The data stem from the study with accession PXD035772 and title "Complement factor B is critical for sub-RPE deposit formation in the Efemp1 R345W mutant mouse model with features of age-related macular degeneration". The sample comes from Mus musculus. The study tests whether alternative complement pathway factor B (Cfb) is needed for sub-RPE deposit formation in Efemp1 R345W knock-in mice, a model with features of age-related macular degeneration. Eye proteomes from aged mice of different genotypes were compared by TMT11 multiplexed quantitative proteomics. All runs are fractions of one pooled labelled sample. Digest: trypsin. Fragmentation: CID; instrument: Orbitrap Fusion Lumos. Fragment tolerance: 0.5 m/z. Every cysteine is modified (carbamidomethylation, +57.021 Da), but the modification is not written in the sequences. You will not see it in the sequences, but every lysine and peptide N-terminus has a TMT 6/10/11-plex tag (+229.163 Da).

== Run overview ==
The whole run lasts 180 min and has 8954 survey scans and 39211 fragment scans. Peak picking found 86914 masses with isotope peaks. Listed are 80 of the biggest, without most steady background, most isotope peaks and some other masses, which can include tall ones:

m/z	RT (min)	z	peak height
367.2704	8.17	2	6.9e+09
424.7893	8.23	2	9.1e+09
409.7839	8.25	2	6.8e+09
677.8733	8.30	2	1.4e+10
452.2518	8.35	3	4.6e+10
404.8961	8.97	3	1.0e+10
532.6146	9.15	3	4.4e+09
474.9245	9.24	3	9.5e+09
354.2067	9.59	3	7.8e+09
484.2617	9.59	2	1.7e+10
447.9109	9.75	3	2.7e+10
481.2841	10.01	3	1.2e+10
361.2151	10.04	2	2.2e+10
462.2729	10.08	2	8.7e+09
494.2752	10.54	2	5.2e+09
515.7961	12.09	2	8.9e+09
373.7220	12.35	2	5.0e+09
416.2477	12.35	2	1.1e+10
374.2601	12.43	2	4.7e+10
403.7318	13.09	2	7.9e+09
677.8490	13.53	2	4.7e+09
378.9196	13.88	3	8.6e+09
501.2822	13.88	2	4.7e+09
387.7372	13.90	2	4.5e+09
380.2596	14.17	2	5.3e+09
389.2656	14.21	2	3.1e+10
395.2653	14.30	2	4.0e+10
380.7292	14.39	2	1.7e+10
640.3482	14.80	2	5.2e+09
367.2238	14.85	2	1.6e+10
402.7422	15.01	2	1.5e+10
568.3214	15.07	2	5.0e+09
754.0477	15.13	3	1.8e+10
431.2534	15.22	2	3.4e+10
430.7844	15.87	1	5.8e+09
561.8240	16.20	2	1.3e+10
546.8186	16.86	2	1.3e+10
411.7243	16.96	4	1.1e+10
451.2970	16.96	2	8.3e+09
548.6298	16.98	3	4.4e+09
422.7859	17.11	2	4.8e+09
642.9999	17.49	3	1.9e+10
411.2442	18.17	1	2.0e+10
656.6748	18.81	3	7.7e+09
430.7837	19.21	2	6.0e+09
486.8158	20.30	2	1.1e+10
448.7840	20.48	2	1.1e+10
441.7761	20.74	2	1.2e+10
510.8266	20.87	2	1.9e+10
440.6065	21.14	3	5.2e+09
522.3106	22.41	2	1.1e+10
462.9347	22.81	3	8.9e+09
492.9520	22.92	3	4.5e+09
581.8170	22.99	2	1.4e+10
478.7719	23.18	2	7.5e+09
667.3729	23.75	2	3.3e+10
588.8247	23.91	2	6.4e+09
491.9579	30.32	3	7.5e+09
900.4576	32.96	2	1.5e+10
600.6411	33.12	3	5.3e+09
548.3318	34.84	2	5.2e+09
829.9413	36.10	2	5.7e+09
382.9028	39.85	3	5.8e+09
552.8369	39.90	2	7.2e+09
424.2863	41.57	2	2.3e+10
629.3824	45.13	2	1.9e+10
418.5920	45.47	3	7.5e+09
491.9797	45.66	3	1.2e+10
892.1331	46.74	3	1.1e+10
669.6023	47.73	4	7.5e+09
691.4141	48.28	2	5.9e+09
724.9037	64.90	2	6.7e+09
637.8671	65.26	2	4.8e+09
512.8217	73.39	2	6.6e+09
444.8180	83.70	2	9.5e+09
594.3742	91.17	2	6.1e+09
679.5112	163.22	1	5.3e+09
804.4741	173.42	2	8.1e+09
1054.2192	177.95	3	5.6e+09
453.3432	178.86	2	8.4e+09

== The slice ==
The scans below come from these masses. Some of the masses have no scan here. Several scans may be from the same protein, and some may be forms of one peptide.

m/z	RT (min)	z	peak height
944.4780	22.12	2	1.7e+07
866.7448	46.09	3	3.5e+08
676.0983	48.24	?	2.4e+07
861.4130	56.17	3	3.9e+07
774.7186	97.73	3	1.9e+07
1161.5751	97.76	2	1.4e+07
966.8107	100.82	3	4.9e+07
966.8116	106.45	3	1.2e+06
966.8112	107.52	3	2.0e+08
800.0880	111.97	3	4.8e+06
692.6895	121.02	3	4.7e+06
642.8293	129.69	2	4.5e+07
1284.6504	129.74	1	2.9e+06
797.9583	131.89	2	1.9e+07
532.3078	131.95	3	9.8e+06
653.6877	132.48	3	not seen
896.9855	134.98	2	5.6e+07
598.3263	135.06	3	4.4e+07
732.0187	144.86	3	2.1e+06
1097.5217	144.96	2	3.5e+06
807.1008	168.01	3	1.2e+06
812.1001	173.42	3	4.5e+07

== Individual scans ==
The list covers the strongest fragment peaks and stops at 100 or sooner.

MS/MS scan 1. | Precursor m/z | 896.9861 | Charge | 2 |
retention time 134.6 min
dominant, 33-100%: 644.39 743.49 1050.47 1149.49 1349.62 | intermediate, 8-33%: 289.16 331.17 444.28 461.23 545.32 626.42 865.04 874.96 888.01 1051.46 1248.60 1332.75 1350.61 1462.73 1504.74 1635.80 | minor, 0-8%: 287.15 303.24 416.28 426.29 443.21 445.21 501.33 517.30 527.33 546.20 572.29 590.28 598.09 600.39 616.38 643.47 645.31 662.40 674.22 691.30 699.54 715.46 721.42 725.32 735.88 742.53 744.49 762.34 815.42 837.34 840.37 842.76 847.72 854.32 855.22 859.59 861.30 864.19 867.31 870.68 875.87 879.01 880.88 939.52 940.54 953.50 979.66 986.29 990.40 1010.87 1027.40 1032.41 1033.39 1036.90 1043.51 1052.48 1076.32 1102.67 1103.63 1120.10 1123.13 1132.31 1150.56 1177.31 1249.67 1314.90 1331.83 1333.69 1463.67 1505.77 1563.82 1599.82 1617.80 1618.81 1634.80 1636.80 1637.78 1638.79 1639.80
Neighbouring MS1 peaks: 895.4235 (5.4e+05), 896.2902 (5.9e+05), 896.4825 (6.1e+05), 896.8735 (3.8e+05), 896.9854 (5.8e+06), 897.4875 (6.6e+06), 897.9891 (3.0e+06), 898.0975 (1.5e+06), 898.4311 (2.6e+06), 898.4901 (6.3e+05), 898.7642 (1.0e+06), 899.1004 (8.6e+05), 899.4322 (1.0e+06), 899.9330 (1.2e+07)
Peak annotations: y3 +GGR (289.16) | y5 +GD (461.23) | y7 +TE (691.30) | y8 +Y (854.32) | y9 +V (953.50) | y10 +P (1050.47) | y11 +V (1149.49) | y12 +V (1248.60) | y13 +T (1349.62) | y14 +I (1462.73) | b1 +T (331.17) | b2 +I (444.28) | b3 +T (545.32) | b4 +V (644.39) | b5 +V (743.49) | b7 +PV (939.52) | b8 +Y (1102.67) | b10 +TE (1332.75) | b12 +GD (1504.74) | b14 +GG (1618.81) | y7-NH3 (674.22) | y10-H2O (1032.41) | b2-H2O (426.29) | b3-H2O (527.33) | b4-H2O (626.42) | a1 (303.24) | a2 (416.28) | a4 (616.38) | a5 (715.46) | p-H2O(2+) (888.01) | b2 iso1 (445.21) | b3 iso1 (546.20) | b4 iso1 (645.31) | b5 iso1 (744.49) | y8 iso1 (855.22) | b7 iso1 (940.54) | y10 iso1 (1051.46) | b8 iso1 (1103.63) | y11 iso1 (1150.56) | y12 iso1 (1249.67) | b10 iso1 (1333.69) | y13 iso1 (1350.61) | y14 iso1 (1463.67) | b12 iso1 (1505.77)
Best candidate: TITVVPVYTEGDGGR [99%]
From: Collagen alpha-1(XII) chain (Col12a1, Q60847)

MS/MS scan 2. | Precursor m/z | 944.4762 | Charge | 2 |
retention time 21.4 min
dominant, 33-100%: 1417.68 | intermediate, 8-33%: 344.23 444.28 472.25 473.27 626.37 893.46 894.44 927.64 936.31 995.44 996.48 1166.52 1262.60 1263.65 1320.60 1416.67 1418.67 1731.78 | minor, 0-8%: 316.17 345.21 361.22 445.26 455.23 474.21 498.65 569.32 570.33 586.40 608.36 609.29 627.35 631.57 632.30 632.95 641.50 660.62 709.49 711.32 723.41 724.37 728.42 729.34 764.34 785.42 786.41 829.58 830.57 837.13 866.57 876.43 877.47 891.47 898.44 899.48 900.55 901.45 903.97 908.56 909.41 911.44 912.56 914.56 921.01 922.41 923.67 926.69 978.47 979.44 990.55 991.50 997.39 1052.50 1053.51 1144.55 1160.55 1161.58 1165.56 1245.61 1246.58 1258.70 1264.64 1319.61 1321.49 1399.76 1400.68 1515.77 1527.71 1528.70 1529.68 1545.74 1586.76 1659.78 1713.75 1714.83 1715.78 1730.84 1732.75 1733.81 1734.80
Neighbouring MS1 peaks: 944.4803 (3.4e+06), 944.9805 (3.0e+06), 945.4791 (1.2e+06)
Peak annotations: y8 (728.42) | y9 +G (785.42) | y10 +P(ox) (898.44) | y11 +P (995.44) | y12 +G (1052.50) | y13 +P(ox) (1165.56) | y14 +P (1262.60) | y15 +G (1319.61) | y16 +P (1416.67) | b1 +N (344.23) | b2 +Q (472.25) | b3 +P (569.32) | b4 +G (626.37) | b5 +P (723.41) | b7 +P(ox)G (893.46) | b8 +P (990.55) | b10 +P(ox)G (1160.55) | y8-NH3 (711.32) | y14-NH3 (1245.61) | y17-NH3 (1527.71) | b2-NH3 (455.23) | b4-H2O (608.36) | b4-NH3 (609.29) | b7-NH3 (876.43) | a1 (316.17) | a2 (444.28) | p-NH3(2+) (936.31) | b4 iso1 (627.35) | y14-NH3 iso1 (1246.58)
Best candidate: NQPGPP(ox)GPP(ox)GPP(ox)GSAGAR [70%]
From: Collagen alpha-1(XII) chain (Col12a1, Q60847), if the peptide is right

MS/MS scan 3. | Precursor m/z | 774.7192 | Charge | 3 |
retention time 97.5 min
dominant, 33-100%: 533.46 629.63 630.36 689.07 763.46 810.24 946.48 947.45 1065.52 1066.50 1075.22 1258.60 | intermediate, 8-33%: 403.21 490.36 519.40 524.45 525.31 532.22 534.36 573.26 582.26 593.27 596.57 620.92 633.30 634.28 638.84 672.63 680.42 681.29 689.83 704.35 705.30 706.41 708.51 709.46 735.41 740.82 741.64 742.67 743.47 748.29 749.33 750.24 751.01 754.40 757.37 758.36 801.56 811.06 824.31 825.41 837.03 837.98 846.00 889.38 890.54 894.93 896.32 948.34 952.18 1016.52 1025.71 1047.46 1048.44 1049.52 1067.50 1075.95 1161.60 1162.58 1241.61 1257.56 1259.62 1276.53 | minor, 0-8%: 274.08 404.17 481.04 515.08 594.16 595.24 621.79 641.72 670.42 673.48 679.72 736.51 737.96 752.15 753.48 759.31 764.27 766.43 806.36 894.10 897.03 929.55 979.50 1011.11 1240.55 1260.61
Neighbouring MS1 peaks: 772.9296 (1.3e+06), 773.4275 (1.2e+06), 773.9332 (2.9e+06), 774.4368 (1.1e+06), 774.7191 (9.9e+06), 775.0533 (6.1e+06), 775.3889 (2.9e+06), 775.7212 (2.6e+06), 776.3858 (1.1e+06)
Peak annotations: y2 +VR (274.08) | y3 +E (403.21) | y4 +E (532.22) | y5 +T (633.30) | y6 +A (704.35) | y8 +NA (889.38) | y9 +G (946.48) | y10(2+) +T (524.45) | y12 +PL (1257.56) | y12(2+) (629.63) | b3 +AEY (593.27) | b4 +S (680.42) | b6 +SG (824.31) | b9 +PGS (1065.52) | b10 +P (1162.58) | b10(2+) (582.26) | b12(2+) +LT (689.07) | b15(2+) +GNA (810.24) | y7-H2O (757.37) | b5-H2O (749.33) | b6-H2O (806.36) | b13-H2O(2+) (708.51) | y10 or b9-H2O (1047.46) | y5 iso1 (634.28) | b4 iso1 (681.29) | y6 iso1 (705.30) | y8 iso1 (890.54)
Best candidate: AEYSSGPGSPLTGNAATEEVR [99%]
From: Collagen alpha-1(XII) chain (Col12a1, Q60847)

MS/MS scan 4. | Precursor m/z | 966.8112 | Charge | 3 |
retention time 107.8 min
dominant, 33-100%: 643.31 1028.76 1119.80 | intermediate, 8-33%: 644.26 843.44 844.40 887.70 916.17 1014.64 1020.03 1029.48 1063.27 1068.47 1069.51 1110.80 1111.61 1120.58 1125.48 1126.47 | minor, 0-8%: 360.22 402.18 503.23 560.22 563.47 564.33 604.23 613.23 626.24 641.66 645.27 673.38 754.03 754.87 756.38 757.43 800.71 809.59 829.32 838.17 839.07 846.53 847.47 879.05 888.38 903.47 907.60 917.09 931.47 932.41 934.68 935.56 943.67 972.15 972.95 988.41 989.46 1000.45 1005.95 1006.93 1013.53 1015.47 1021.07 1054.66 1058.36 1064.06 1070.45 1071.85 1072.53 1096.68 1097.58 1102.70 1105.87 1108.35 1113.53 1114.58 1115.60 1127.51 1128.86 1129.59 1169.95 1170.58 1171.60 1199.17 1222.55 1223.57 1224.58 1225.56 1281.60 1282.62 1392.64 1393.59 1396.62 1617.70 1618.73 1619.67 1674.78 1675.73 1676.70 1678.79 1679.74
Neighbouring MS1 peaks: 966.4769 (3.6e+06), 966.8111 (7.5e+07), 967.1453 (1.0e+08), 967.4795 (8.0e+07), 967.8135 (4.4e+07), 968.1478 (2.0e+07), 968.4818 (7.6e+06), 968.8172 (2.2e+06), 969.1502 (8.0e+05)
Peak annotations: y3 +QGR (360.22) | y6 +PGE (643.31) | y7 +I (756.38) | y8 +S (843.44) | y10 +GL (1013.53) | y12 +PN (1224.58) | y13 +G (1281.60) | y15(2+) +PQ (754.03) | y18(2+) +PP(ox)G (887.70) | y19(2+) +G (916.17) | y23(2+) (1113.53) | b3 +GDT (503.23) | b4 +G (560.22) | b9 (1068.47) | b10 +G (1125.48) | b11 +P (1222.55) | b13 +P(ox)G (1392.64) | b15 +PQ (1617.70) | b16 +G (1674.78) | b18(2+) +PN (943.67) | b21-H2O(2+) (1063.27) | b22-H2O(2+) (1119.80) | y21(2+) or b20(2+) (1028.76) | y6 iso1 (644.26) | y7 iso1 (757.43) | y8 iso1 (844.40) | b9 iso1 (1069.51) | b10 iso1 (1126.47) | y12 iso1 (1225.56) | y13 iso1 (1282.62) | b13 iso1 (1393.59) | b15 iso1 (1618.73) | b16 iso1 (1675.73)
Best candidate: GDTGP(ox)P(ox)GPQGPP(ox)GPQGPNGLSIPGEQGR [55%]; alternatively GDTGP(ox)PGP(ox)QGPP(ox)GPQGPNGLSIPGEQGR [10%]; alternatively GDTGPP(ox)GP(ox)QGPP(ox)GPQGPNGLSIPGEQGR [5%]
Positional isomers that this scan does not fully resolve.
From: Collagen alpha-1(XII) chain (Col12a1, Q60847), if the peptide is right

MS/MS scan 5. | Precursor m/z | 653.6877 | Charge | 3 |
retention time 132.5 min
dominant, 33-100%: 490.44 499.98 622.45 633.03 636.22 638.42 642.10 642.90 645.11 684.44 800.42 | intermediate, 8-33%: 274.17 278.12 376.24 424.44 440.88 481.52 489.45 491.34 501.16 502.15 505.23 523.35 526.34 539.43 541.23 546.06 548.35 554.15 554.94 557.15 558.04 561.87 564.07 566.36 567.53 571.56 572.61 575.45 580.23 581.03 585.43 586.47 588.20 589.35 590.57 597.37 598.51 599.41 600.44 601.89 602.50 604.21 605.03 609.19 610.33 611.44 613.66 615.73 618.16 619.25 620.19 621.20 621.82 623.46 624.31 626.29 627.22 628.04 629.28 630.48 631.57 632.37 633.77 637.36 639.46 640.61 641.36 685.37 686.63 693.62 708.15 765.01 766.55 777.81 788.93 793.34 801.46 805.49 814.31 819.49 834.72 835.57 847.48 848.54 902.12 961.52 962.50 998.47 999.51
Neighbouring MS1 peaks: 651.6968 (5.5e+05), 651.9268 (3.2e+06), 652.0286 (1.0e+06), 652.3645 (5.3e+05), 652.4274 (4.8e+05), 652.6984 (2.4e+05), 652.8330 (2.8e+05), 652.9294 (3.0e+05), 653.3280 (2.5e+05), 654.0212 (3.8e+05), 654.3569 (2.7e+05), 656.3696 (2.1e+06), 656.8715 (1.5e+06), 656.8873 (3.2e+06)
Peak annotations: y2 +VR (274.17) | y5 +SLD (589.35) | y7 +PN (800.42) | y9 +PT (998.47) | y9(2+) (499.98) | y10(2+) +N (557.15) | y11(2+) +Y (638.42) | b3 +NIQ (585.43) | b4 +V (684.44) | b5 +Y (847.48) | b6 +N (961.52) | b5 iso1 (848.54) | b6 iso1 (962.50) | y9 iso1 (999.51)
Best candidate: NIQVYNPTPNSLDVR [99%]
From: Collagen alpha-1(XII) chain (Col12a1, Q60847)

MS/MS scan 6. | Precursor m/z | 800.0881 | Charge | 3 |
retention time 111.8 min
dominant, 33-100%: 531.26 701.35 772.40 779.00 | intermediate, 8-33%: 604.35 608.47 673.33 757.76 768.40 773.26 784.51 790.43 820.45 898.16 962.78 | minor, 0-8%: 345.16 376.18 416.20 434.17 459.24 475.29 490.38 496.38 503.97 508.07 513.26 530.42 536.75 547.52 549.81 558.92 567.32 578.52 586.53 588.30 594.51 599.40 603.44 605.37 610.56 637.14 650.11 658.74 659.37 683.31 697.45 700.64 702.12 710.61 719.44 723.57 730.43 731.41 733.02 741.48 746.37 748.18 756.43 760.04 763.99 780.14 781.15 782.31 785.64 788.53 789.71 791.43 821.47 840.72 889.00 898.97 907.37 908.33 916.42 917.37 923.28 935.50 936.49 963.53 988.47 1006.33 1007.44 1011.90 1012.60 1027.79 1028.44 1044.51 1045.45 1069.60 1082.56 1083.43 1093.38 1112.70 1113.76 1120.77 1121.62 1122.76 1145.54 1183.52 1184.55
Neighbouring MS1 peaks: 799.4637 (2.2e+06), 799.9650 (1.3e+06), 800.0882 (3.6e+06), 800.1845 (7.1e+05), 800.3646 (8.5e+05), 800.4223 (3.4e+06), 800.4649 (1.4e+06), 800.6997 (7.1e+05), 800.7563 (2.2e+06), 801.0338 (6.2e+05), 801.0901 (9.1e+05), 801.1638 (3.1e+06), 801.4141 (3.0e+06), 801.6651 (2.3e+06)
Peak annotations: y1 +K (376.18) | y2 +V (475.29) | y3 +E (604.35) | y4 +D (719.44) | y5 +T (820.45) | y6 +D (935.50) | y7 +F (1082.56) | y8 +T (1183.52) | b1 +D (345.16) | b4 +TRG (659.37) | b5 +E (788.53) | b9(2+) (608.47) | b14(2+) (898.16) | b15(2+) +E (962.78) | y4-H2O (701.35) | y3 iso1 (605.37) | y5 iso1 (821.47) | y6 iso1 (936.49) | y7 iso1 (1083.43)
Best candidate: DTRGEVQTVTFDTDEVK [99%]
From: Collagen alpha-1(XII) chain (Col12a1, Q60847)

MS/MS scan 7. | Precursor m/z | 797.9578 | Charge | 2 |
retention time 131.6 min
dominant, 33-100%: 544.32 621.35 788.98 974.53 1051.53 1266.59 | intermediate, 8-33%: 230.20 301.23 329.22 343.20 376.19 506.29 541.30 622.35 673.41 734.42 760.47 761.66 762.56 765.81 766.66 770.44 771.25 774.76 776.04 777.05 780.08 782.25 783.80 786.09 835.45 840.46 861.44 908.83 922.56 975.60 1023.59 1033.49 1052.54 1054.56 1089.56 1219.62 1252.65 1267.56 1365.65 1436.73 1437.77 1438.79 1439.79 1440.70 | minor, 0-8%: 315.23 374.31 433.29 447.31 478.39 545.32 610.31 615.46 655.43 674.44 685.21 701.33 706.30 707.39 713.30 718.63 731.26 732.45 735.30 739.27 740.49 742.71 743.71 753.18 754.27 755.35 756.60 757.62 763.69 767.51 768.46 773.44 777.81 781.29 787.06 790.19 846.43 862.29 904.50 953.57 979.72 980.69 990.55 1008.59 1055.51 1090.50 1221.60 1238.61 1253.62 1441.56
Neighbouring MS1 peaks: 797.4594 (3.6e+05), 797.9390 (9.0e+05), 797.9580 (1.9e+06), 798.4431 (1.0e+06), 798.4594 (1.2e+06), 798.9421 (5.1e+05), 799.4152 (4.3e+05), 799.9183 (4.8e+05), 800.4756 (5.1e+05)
Peak annotations: y1 +K (376.19) | y2 +A (447.31) | y3 +P (544.32) | y4 +E (673.41) | y5 +S (760.47) | y6 +T (861.44) | y7 +L (974.53) | y8 +D (1089.56) | y9 +Y (1252.65) | b1 +L (343.20) | b2 +Y (506.29) | b3 +D (621.35) | b4 +L (734.42) | b5 +T (835.45) | b6 +S (922.56) | b7 +E (1051.53) | b9 +PA (1219.62) | y4-H2O (655.43) | b6-H2O (904.50) | b7-H2O (1033.49) | a1 (315.23) | a2 (478.39) | p-H2O(2+) (788.98) | b3 iso1 (622.35) | y4 iso1 (674.44) | b4 iso1 (735.30) | y5 iso1 (761.66) | y6 iso1 (862.29) | y7 iso1 (975.60) | b7 iso1 (1052.54) | y8 iso1 (1090.50) | y9 iso1 (1253.62)
Best candidate: LYDLTSEPAK [99%]
From: Collagen alpha-1(XII) chain (Col12a1, Q60847)

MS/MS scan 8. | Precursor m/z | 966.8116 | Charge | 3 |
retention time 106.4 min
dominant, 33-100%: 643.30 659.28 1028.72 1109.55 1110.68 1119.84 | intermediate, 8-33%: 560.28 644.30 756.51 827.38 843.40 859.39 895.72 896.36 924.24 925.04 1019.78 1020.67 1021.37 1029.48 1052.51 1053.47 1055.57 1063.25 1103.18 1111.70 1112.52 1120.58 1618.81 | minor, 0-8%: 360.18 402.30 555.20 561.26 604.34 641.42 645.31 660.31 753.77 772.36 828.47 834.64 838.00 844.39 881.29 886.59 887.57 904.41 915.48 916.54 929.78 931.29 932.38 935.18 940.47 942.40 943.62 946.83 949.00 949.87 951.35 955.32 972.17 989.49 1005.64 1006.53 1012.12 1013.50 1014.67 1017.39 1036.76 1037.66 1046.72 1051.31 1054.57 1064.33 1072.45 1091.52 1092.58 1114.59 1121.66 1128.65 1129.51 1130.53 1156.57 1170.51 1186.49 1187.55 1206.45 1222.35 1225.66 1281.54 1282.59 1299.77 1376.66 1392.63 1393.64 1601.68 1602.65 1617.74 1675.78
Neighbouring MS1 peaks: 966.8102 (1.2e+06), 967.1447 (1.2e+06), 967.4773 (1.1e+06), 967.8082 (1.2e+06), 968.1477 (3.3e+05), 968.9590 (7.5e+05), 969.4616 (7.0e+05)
Peak annotations: y3 +QGR (360.18) | y6 +PGE (643.30) | y7 +I (756.51) | y8 +S (843.40) | y10 +GL (1013.50) | y18(2+) (895.72) | y19(2+) +G (924.24) | b2 +GD (402.30) | b4 +TG (560.28) | b7 +PP(ox)G (827.38) | b9 +PQ (1052.51) | b10 +G (1109.55) | b13 +PP(ox)G (1376.66) | b15 +P(ox)Q (1617.74) | b20(2+) (1028.72) | b22(2+) +SI (1128.65) | b10-H2O (1091.52) | b20-H2O(2+) (1019.78) | b21-H2O(2+) (1063.25) | b22-H2O(2+) (1119.84) | b4 iso1 (561.26) | y6 iso1 (644.30) | b7 iso1 (828.47) | y10 iso1 (1014.67) | b9 iso1 (1053.47) | b10 iso1 (1110.68) | b15 iso1 (1618.81)
Best candidate: GDTGPP(ox)GPQGPP(ox)GP(ox)QGPNGLSIPGEQGR [30%]; alternatively GDTGPP(ox)GPQGPP(ox)GPQGPNGLSIP(ox)GEQGR [30%]; alternatively GDTGPP(ox)GPQGP(ox)P(ox)GPQGPNGLSIPGEQGR [5%]
Positional isomers that this scan does not fully resolve.
From: Collagen alpha-1(XII) chain (Col12a1, Q60847), if the peptide is right

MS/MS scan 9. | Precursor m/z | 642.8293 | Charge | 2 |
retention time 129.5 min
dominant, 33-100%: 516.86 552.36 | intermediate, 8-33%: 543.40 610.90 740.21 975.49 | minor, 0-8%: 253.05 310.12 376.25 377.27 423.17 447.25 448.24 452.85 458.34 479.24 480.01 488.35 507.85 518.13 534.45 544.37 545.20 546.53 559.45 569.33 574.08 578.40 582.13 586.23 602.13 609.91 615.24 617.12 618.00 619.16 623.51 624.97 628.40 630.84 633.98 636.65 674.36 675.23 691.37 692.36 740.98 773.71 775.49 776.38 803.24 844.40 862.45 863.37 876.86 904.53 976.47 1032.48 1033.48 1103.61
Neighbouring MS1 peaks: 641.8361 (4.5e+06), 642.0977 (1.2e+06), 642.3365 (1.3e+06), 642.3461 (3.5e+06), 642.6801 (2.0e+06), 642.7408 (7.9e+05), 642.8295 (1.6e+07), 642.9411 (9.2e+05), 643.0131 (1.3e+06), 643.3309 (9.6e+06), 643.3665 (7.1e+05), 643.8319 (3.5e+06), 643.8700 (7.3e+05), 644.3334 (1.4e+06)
Peak annotations: y3 +GAY (310.12) | y4 +I (423.17) | b5 (775.49) | b6 +S (862.45) | b7 +I (975.49) | b8 +G (1032.48) | b9 +A (1103.61) | p-H2O(2+) (633.98) | b5 iso1 (776.38) | b6 iso1 (863.37) | b7 iso1 (976.47) | b8 iso1 (1033.48)
Best candidate: DITDTSIGAY [90%]
From: Collagen alpha-1(XII) chain (Col12a1, Q60847)

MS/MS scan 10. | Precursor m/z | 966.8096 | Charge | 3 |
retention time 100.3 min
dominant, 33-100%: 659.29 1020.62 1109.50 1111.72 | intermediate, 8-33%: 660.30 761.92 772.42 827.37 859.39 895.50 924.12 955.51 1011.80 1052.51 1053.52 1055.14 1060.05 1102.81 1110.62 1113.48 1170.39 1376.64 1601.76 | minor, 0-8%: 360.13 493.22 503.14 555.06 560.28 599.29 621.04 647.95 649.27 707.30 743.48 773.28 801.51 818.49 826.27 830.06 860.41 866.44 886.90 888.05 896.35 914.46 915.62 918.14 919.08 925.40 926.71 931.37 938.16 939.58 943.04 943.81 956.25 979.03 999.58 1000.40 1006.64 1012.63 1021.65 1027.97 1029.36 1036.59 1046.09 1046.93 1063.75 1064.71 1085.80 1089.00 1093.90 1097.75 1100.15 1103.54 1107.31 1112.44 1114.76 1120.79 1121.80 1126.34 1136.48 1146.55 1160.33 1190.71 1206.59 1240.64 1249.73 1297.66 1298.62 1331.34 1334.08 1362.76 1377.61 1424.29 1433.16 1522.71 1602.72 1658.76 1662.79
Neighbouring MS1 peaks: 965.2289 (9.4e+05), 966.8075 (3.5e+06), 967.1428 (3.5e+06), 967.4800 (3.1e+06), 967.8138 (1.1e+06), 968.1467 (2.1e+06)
Peak annotations: y3 +QGR (360.13) | y6 +P(ox)GE (659.29) | y7 +I (772.42) | y8 +S (859.39) | y12 (1240.64) | y13 +G (1297.66) | y15 +PQ (1522.71) | y15(2+) (761.92) | y18(2+) +PP(ox)G (895.50) | y19(2+) +G (924.12) | y21(2+) +PQ (1036.59) | y24(2+) +PP(ox)G (1170.39) | b4 (560.28) | b7 +PP(ox)G (827.37) | b9 +PQ (1052.51) | b10 +G (1109.50) | b11 +P (1206.59) | b13 +P(ox)G (1376.64) | b15 +PQ (1601.76) | b16 +G (1658.76) | b20(2+) (1020.62) | b26(2+) (1334.08) | b21-H2O(2+) (1055.14) | b22-H2O(2+) (1111.72) | y6 iso1 (660.30) | y7 iso1 (773.28) | y8 iso1 (860.41) | b9 iso1 (1053.52) | b10 iso1 (1110.62) | y13 iso1 (1298.62) | b13 iso1 (1377.61) | b15 iso1 (1602.72)
Best candidate: GDTGPP(ox)GPQGPP(ox)GPQGPNGLSIP(ox)GEQGR [60%]; alternatively GDTGP(ox)PGPQGPP(ox)GPQGPNGLSIP(ox)GEQGR [10%]
Positional isomers that this scan does not fully resolve.
From: Collagen alpha-1(XII) chain (Col12a1, Q60847), if the peptide is right

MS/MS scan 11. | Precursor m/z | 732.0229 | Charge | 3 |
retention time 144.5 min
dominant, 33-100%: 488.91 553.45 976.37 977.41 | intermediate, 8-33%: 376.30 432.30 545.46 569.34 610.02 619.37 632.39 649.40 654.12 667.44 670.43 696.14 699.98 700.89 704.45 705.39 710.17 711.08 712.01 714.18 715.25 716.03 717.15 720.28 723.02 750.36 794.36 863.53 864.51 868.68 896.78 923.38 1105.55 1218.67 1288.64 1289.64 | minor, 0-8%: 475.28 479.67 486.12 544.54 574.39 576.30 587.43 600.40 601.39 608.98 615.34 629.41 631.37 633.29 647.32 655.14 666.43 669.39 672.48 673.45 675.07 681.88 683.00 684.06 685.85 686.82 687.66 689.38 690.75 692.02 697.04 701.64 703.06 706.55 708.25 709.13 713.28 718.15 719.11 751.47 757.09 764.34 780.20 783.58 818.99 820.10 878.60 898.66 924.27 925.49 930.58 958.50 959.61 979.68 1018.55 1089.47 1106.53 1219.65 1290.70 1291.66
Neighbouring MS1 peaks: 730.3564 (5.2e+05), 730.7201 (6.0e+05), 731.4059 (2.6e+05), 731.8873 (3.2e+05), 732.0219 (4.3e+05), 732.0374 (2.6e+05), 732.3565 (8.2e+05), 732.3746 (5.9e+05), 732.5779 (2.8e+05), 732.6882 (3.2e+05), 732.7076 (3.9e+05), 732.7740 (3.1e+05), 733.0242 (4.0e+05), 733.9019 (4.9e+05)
Peak annotations: y6 (764.34) | y8 +PN(deam) (976.37) | y8(2+) (488.91) | y9 +I (1089.47) | y9(2+) (545.46) | y11(2+) +NQ (666.43) | y12(2+) +L (723.02) | b3 +FNQ (619.37) | b4 +M (750.36) | b5 +L (863.53) | b7 +NQ (1105.55) | b7(2+) (553.45) | b8 +I (1218.67) | b8(2+) (610.02) | b10(2+) +PN(deam) (716.03) | b13(2+) +DYH (923.38) | y5 or b9-H2O(2+) (649.40) | b4 iso1 (751.47) | b5 iso1 (864.51) | b7 iso1 (1106.53) | b8 iso1 (1219.65)
Best candidate: FNQMLNQIPN(deam)DYHSSR [90%]
From: Collagen alpha-1(XII) chain (Col12a1, Q60847)

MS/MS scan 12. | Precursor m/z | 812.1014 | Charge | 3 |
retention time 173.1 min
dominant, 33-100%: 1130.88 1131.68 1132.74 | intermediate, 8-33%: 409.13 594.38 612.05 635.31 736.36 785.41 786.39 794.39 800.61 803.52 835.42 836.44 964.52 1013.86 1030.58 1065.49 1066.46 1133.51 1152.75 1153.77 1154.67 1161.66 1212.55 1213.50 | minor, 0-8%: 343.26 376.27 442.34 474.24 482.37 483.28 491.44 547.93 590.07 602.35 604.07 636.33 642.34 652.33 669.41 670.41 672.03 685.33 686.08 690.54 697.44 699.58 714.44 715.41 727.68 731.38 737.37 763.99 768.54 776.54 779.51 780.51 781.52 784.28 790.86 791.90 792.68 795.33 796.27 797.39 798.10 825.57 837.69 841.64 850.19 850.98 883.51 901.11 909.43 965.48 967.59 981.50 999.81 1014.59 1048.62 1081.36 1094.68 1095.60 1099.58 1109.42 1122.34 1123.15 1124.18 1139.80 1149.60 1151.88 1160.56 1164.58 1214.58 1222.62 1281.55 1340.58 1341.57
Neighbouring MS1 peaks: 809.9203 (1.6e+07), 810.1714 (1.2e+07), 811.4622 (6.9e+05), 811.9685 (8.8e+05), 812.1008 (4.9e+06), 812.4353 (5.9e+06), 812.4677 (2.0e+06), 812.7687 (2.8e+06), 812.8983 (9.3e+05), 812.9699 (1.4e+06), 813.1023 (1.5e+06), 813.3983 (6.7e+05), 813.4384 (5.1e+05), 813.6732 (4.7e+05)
Peak annotations: y3 +SFR (409.13) | y5 +PE (635.31) | y6 +T (736.36) | y7 +V (835.42) | y9 +TE (1065.49) | y10 +F (1212.55) | y11 +Q (1340.58) | y15(2+) (883.51) | b4 (669.41) | b7 +PTN (981.50) | b8 +L (1094.68) | b9 +Q (1222.62) | b9(2+) (612.05) | b12(2+) +FTE (800.61) | b16(2+) (1013.86) | b18(2+) +SF (1130.88) | y8 or b7-NH3 (964.52) | y5 iso1 (636.33) | y6 iso1 (737.37) | y7 iso1 (836.44) | y9 iso1 (1066.46) | b8 iso1 (1095.60) | y10 iso1 (1213.50) | y11 iso1 (1341.57)
Best candidate: RVP(ox)APTNLQFTEVTPESFR [60%]; alternatively RVPAP(ox)TNLQFTEVTPESFR [5%]
Positional isomers that this scan does not fully resolve.
From: Collagen alpha-1(XII) chain (Col12a1, Q60847), if the peptide is right

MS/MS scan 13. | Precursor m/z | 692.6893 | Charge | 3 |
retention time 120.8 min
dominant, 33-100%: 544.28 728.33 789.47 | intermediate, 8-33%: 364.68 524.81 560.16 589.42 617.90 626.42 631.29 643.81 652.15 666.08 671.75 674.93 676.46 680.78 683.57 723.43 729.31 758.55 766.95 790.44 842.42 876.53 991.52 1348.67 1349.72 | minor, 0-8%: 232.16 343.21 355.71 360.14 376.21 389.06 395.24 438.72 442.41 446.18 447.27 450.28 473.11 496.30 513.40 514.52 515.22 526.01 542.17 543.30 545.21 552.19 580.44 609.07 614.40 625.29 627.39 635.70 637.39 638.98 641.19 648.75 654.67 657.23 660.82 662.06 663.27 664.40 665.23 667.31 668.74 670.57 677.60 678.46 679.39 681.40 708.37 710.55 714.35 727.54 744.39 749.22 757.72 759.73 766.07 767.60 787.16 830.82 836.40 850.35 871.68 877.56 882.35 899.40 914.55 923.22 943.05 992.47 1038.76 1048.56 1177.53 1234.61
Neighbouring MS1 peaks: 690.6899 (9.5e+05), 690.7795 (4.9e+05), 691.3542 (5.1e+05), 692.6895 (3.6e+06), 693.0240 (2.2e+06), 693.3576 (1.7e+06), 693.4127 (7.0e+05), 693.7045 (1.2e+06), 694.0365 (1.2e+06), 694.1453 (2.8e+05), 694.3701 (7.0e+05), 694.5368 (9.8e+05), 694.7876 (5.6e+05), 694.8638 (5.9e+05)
Peak annotations: y2 +GR (232.16) | y3 +Q (360.14) | y5 +PS (544.28) | y6 +S (631.29) | y7 +P (728.33) | y7(2+) (364.68) | y8 +N (842.42) | y9 +G (899.40) | y9(2+) (450.28) | y11(2+) +GE (543.30) | b1 +I (343.21) | b2 +V (442.41) | b3 +A (513.40) | b4 +L (626.42) | b5 +Y (789.47) | b6 +S (876.53) | b7 +D (991.52) | b8 +G (1048.56) | b8(2+) (524.81) | b9 +E (1177.53) | b9(2+) (589.42) | b10 +G (1234.61) | b10(2+) (617.90) | b11 +N (1348.67) | b11(2+) (674.93) | b12(2+) +P (723.43) | b13(2+) +S (766.95) | b11-H2O(2+) (666.08) | b3 iso1 (514.52) | y5 iso1 (545.21) | b4 iso1 (627.39) | y7 iso1 (729.31) | b5 iso1 (790.44) | b6 iso1 (877.56) | b7 iso1 (992.47) | b11 iso1 (1349.72)
Best candidate: IVALYSDGEGNPSPSQGR [99%]
From: Collagen alpha-1(XII) chain (Col12a1, Q60847)

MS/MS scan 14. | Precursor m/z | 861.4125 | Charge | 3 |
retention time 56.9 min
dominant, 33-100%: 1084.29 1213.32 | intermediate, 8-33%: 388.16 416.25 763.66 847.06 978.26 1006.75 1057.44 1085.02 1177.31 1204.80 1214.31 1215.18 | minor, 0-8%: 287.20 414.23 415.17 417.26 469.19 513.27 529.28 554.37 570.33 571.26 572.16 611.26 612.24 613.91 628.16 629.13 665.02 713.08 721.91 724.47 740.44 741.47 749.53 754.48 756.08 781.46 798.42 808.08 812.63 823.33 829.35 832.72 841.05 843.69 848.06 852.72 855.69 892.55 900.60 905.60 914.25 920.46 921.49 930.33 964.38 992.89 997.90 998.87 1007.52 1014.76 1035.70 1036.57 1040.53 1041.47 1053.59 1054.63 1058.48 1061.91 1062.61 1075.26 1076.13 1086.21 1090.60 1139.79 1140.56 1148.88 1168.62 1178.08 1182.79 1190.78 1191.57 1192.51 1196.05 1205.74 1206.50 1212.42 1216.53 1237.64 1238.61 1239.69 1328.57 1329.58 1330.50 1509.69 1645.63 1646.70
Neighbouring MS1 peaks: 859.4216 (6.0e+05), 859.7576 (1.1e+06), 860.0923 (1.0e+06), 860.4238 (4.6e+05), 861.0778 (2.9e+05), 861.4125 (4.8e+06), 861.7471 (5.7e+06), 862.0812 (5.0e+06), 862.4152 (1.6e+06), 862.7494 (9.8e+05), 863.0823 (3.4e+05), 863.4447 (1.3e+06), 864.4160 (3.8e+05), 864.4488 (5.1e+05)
Peak annotations: none made
Best candidate: unidentified

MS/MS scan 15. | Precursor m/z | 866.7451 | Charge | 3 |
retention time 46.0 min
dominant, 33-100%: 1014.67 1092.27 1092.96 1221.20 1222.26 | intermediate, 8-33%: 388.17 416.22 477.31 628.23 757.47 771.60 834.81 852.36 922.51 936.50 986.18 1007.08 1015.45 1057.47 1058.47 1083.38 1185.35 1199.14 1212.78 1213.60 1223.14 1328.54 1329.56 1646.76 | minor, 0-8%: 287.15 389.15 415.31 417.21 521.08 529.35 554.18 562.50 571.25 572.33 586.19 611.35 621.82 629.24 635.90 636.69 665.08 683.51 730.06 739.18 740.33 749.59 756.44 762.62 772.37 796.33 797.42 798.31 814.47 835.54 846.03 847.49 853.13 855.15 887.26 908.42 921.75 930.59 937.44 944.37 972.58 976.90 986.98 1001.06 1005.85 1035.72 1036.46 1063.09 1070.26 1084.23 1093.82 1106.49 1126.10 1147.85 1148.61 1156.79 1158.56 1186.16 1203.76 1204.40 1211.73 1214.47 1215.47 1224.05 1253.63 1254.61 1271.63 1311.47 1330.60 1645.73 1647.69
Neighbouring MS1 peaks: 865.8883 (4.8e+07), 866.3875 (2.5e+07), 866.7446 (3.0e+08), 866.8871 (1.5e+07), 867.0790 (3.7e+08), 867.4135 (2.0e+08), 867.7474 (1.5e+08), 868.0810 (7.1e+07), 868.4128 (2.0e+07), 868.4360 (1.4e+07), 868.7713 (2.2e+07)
Peak annotations: y5 (571.25) | y6 +G (628.23) | y7 +Q (756.44) | y8 +M (887.26) | y9 +G (944.37) | y10 +P(ox) (1057.47) | y11 +T (1158.56) | y12 +G (1215.47) | y13 +P(ox) (1328.54) | y16 +P(ox)GF (1645.73) | y20(2+) (1007.08) | y22(2+) +P(ox)G (1092.27) | b2 +GE (416.22) | b4 +P(ox)G (586.19) | b6 +PG (740.33) | b7 +G (797.42) | b8(2+) +R (477.31) | b18(2+) (986.18) | b19(2+) +G (1014.67) | b20(2+) +P (1063.09) | b23(2+) +P(ox)GE (1212.78) | b8-NH3 (936.50) | b10-NH3 (1106.49) | b11-NH3 (1253.63) | a2 (388.17) | b14(2+) or y23(3+) (771.60) | y22-H2O(2+) or y22-NH3(2+) (1083.38) | b2 iso1 (417.21) | y5 iso1 (572.33) | y6 iso1 (629.24) | y10 iso1 (1058.47) | b11-NH3 iso1 (1254.61) | y13 iso1 (1329.56) | y16 iso1 (1646.76)
Best candidate: GEP(ox)GPGGRP(ox)GFP(ox)GTP(ox)GMQGPP(ox)GER [70%]
From: Collagen alpha-1(XII) chain (Col12a1, Q60847), if the peptide is right

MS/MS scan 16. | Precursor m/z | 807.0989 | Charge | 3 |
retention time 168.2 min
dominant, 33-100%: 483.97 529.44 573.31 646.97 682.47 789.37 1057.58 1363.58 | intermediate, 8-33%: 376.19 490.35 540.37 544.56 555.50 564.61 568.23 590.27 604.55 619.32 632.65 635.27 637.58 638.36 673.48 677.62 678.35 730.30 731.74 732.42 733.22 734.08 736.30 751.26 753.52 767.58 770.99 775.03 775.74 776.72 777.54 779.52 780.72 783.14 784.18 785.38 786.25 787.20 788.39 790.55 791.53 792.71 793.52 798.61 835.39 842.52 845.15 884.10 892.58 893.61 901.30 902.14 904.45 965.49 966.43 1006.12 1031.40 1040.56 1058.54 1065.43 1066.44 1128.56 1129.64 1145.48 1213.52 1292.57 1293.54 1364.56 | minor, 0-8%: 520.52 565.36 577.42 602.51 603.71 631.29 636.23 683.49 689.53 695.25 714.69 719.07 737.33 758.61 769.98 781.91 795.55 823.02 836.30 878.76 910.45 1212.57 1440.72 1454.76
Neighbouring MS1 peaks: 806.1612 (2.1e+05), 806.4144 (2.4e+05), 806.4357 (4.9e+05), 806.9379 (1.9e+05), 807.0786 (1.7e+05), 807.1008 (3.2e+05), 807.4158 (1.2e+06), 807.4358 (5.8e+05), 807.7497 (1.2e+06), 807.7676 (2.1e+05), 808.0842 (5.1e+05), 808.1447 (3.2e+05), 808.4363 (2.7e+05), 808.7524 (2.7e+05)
Peak annotations: y5 (635.27) | y6 +T (736.30) | y9 +TEV (1065.43) | y10 +F (1212.57) | y13(2+) +N(deam)LQ (785.38) | b7(2+) (483.97) | b8(2+) +L (540.37) | b9(2+) +Q (604.55) | b10(2+) +F (678.35) | b13(2+) +TEV (842.52) | b16(2+) +TPE (1006.12) | y16-H2O(2+) (910.45) | b5-H2O (732.42) | y7 or y14(2+) (835.39) | y15(2+) or b14-H2O(2+) (884.10) | y6 iso1 (737.33) | y9 iso1 (1066.44)
Best candidate: RVPAPTN(deam)LQFTEVTPESFR [85%]
From: Collagen alpha-1(XII) chain (Col12a1, Q60847)

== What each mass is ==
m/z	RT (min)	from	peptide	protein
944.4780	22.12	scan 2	NQPGPP(ox)GPP(ox)GPP(ox)GSAGAR (uncertain)	Col12a1, if the peptide is right
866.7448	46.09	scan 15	GEP(ox)GPGGRP(ox)GFP(ox)GTP(ox)GMQGPP(ox)GER (uncertain)	Col12a1, if the peptide is right
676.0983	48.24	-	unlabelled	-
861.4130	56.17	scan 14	unlabelled	-
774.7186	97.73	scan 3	AEYSSGPGSPLTGNAATEEVR	Col12a1
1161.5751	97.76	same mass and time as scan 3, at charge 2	AEYSSGPGSPLTGNAATEEVR	Col12a1
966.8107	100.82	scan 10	GDTGPP(ox)GPQGPP(ox)GPQGPNGLSIP(ox)GEQGR (uncertain)	Col12a1, if the peptide is right
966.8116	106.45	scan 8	GDTGPP(ox)GPQGPP(ox)GP(ox)QGPNGLSIPGEQGR (only a guess)	Col12a1, if the peptide is right
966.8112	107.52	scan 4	GDTGP(ox)P(ox)GPQGPP(ox)GPQGPNGLSIPGEQGR (uncertain)	Col12a1, if the peptide is right
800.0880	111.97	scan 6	DTRGEVQTVTFDTDEVK	Col12a1
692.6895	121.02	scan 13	IVALYSDGEGNPSPSQGR	Col12a1
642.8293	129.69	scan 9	DITDTSIGAY	Col12a1
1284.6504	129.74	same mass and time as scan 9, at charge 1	DITDTSIGAY	Col12a1
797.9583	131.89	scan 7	LYDLTSEPAK	Col12a1
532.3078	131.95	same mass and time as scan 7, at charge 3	LYDLTSEPAK	Col12a1
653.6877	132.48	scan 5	NIQVYNPTPNSLDVR	Col12a1
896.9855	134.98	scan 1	TITVVPVYTEGDGGR	Col12a1
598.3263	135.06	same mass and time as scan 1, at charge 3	TITVVPVYTEGDGGR	Col12a1
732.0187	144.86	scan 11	FNQMLNQIPN(deam)DYHSSR	Col12a1
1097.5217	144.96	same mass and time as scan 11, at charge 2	FNQMLNQIPN(deam)DYHSSR	Col12a1
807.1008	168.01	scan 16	RVPAPTN(deam)LQFTEVTPESFR	Col12a1
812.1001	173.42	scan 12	RVP(ox)APTNLQFTEVTPESFR (uncertain)	Col12a1, if the peptide is right

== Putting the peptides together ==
- Scans 1, 3, 5, 6, 7, 9, 11, 13 and 16: 9 peptides of Collagen alpha-1(XII) chain (Col12a1, Q60847). These scans cover residues 794-814, 915-924, 1549-1558, 1654-1672, 1912-1926, 1941-1955, 2006-2023, 2627-2643 and 2925-2940 of its 3120 residues. Scans 2, 4, 8, 10, 12 and 15 may belong here too.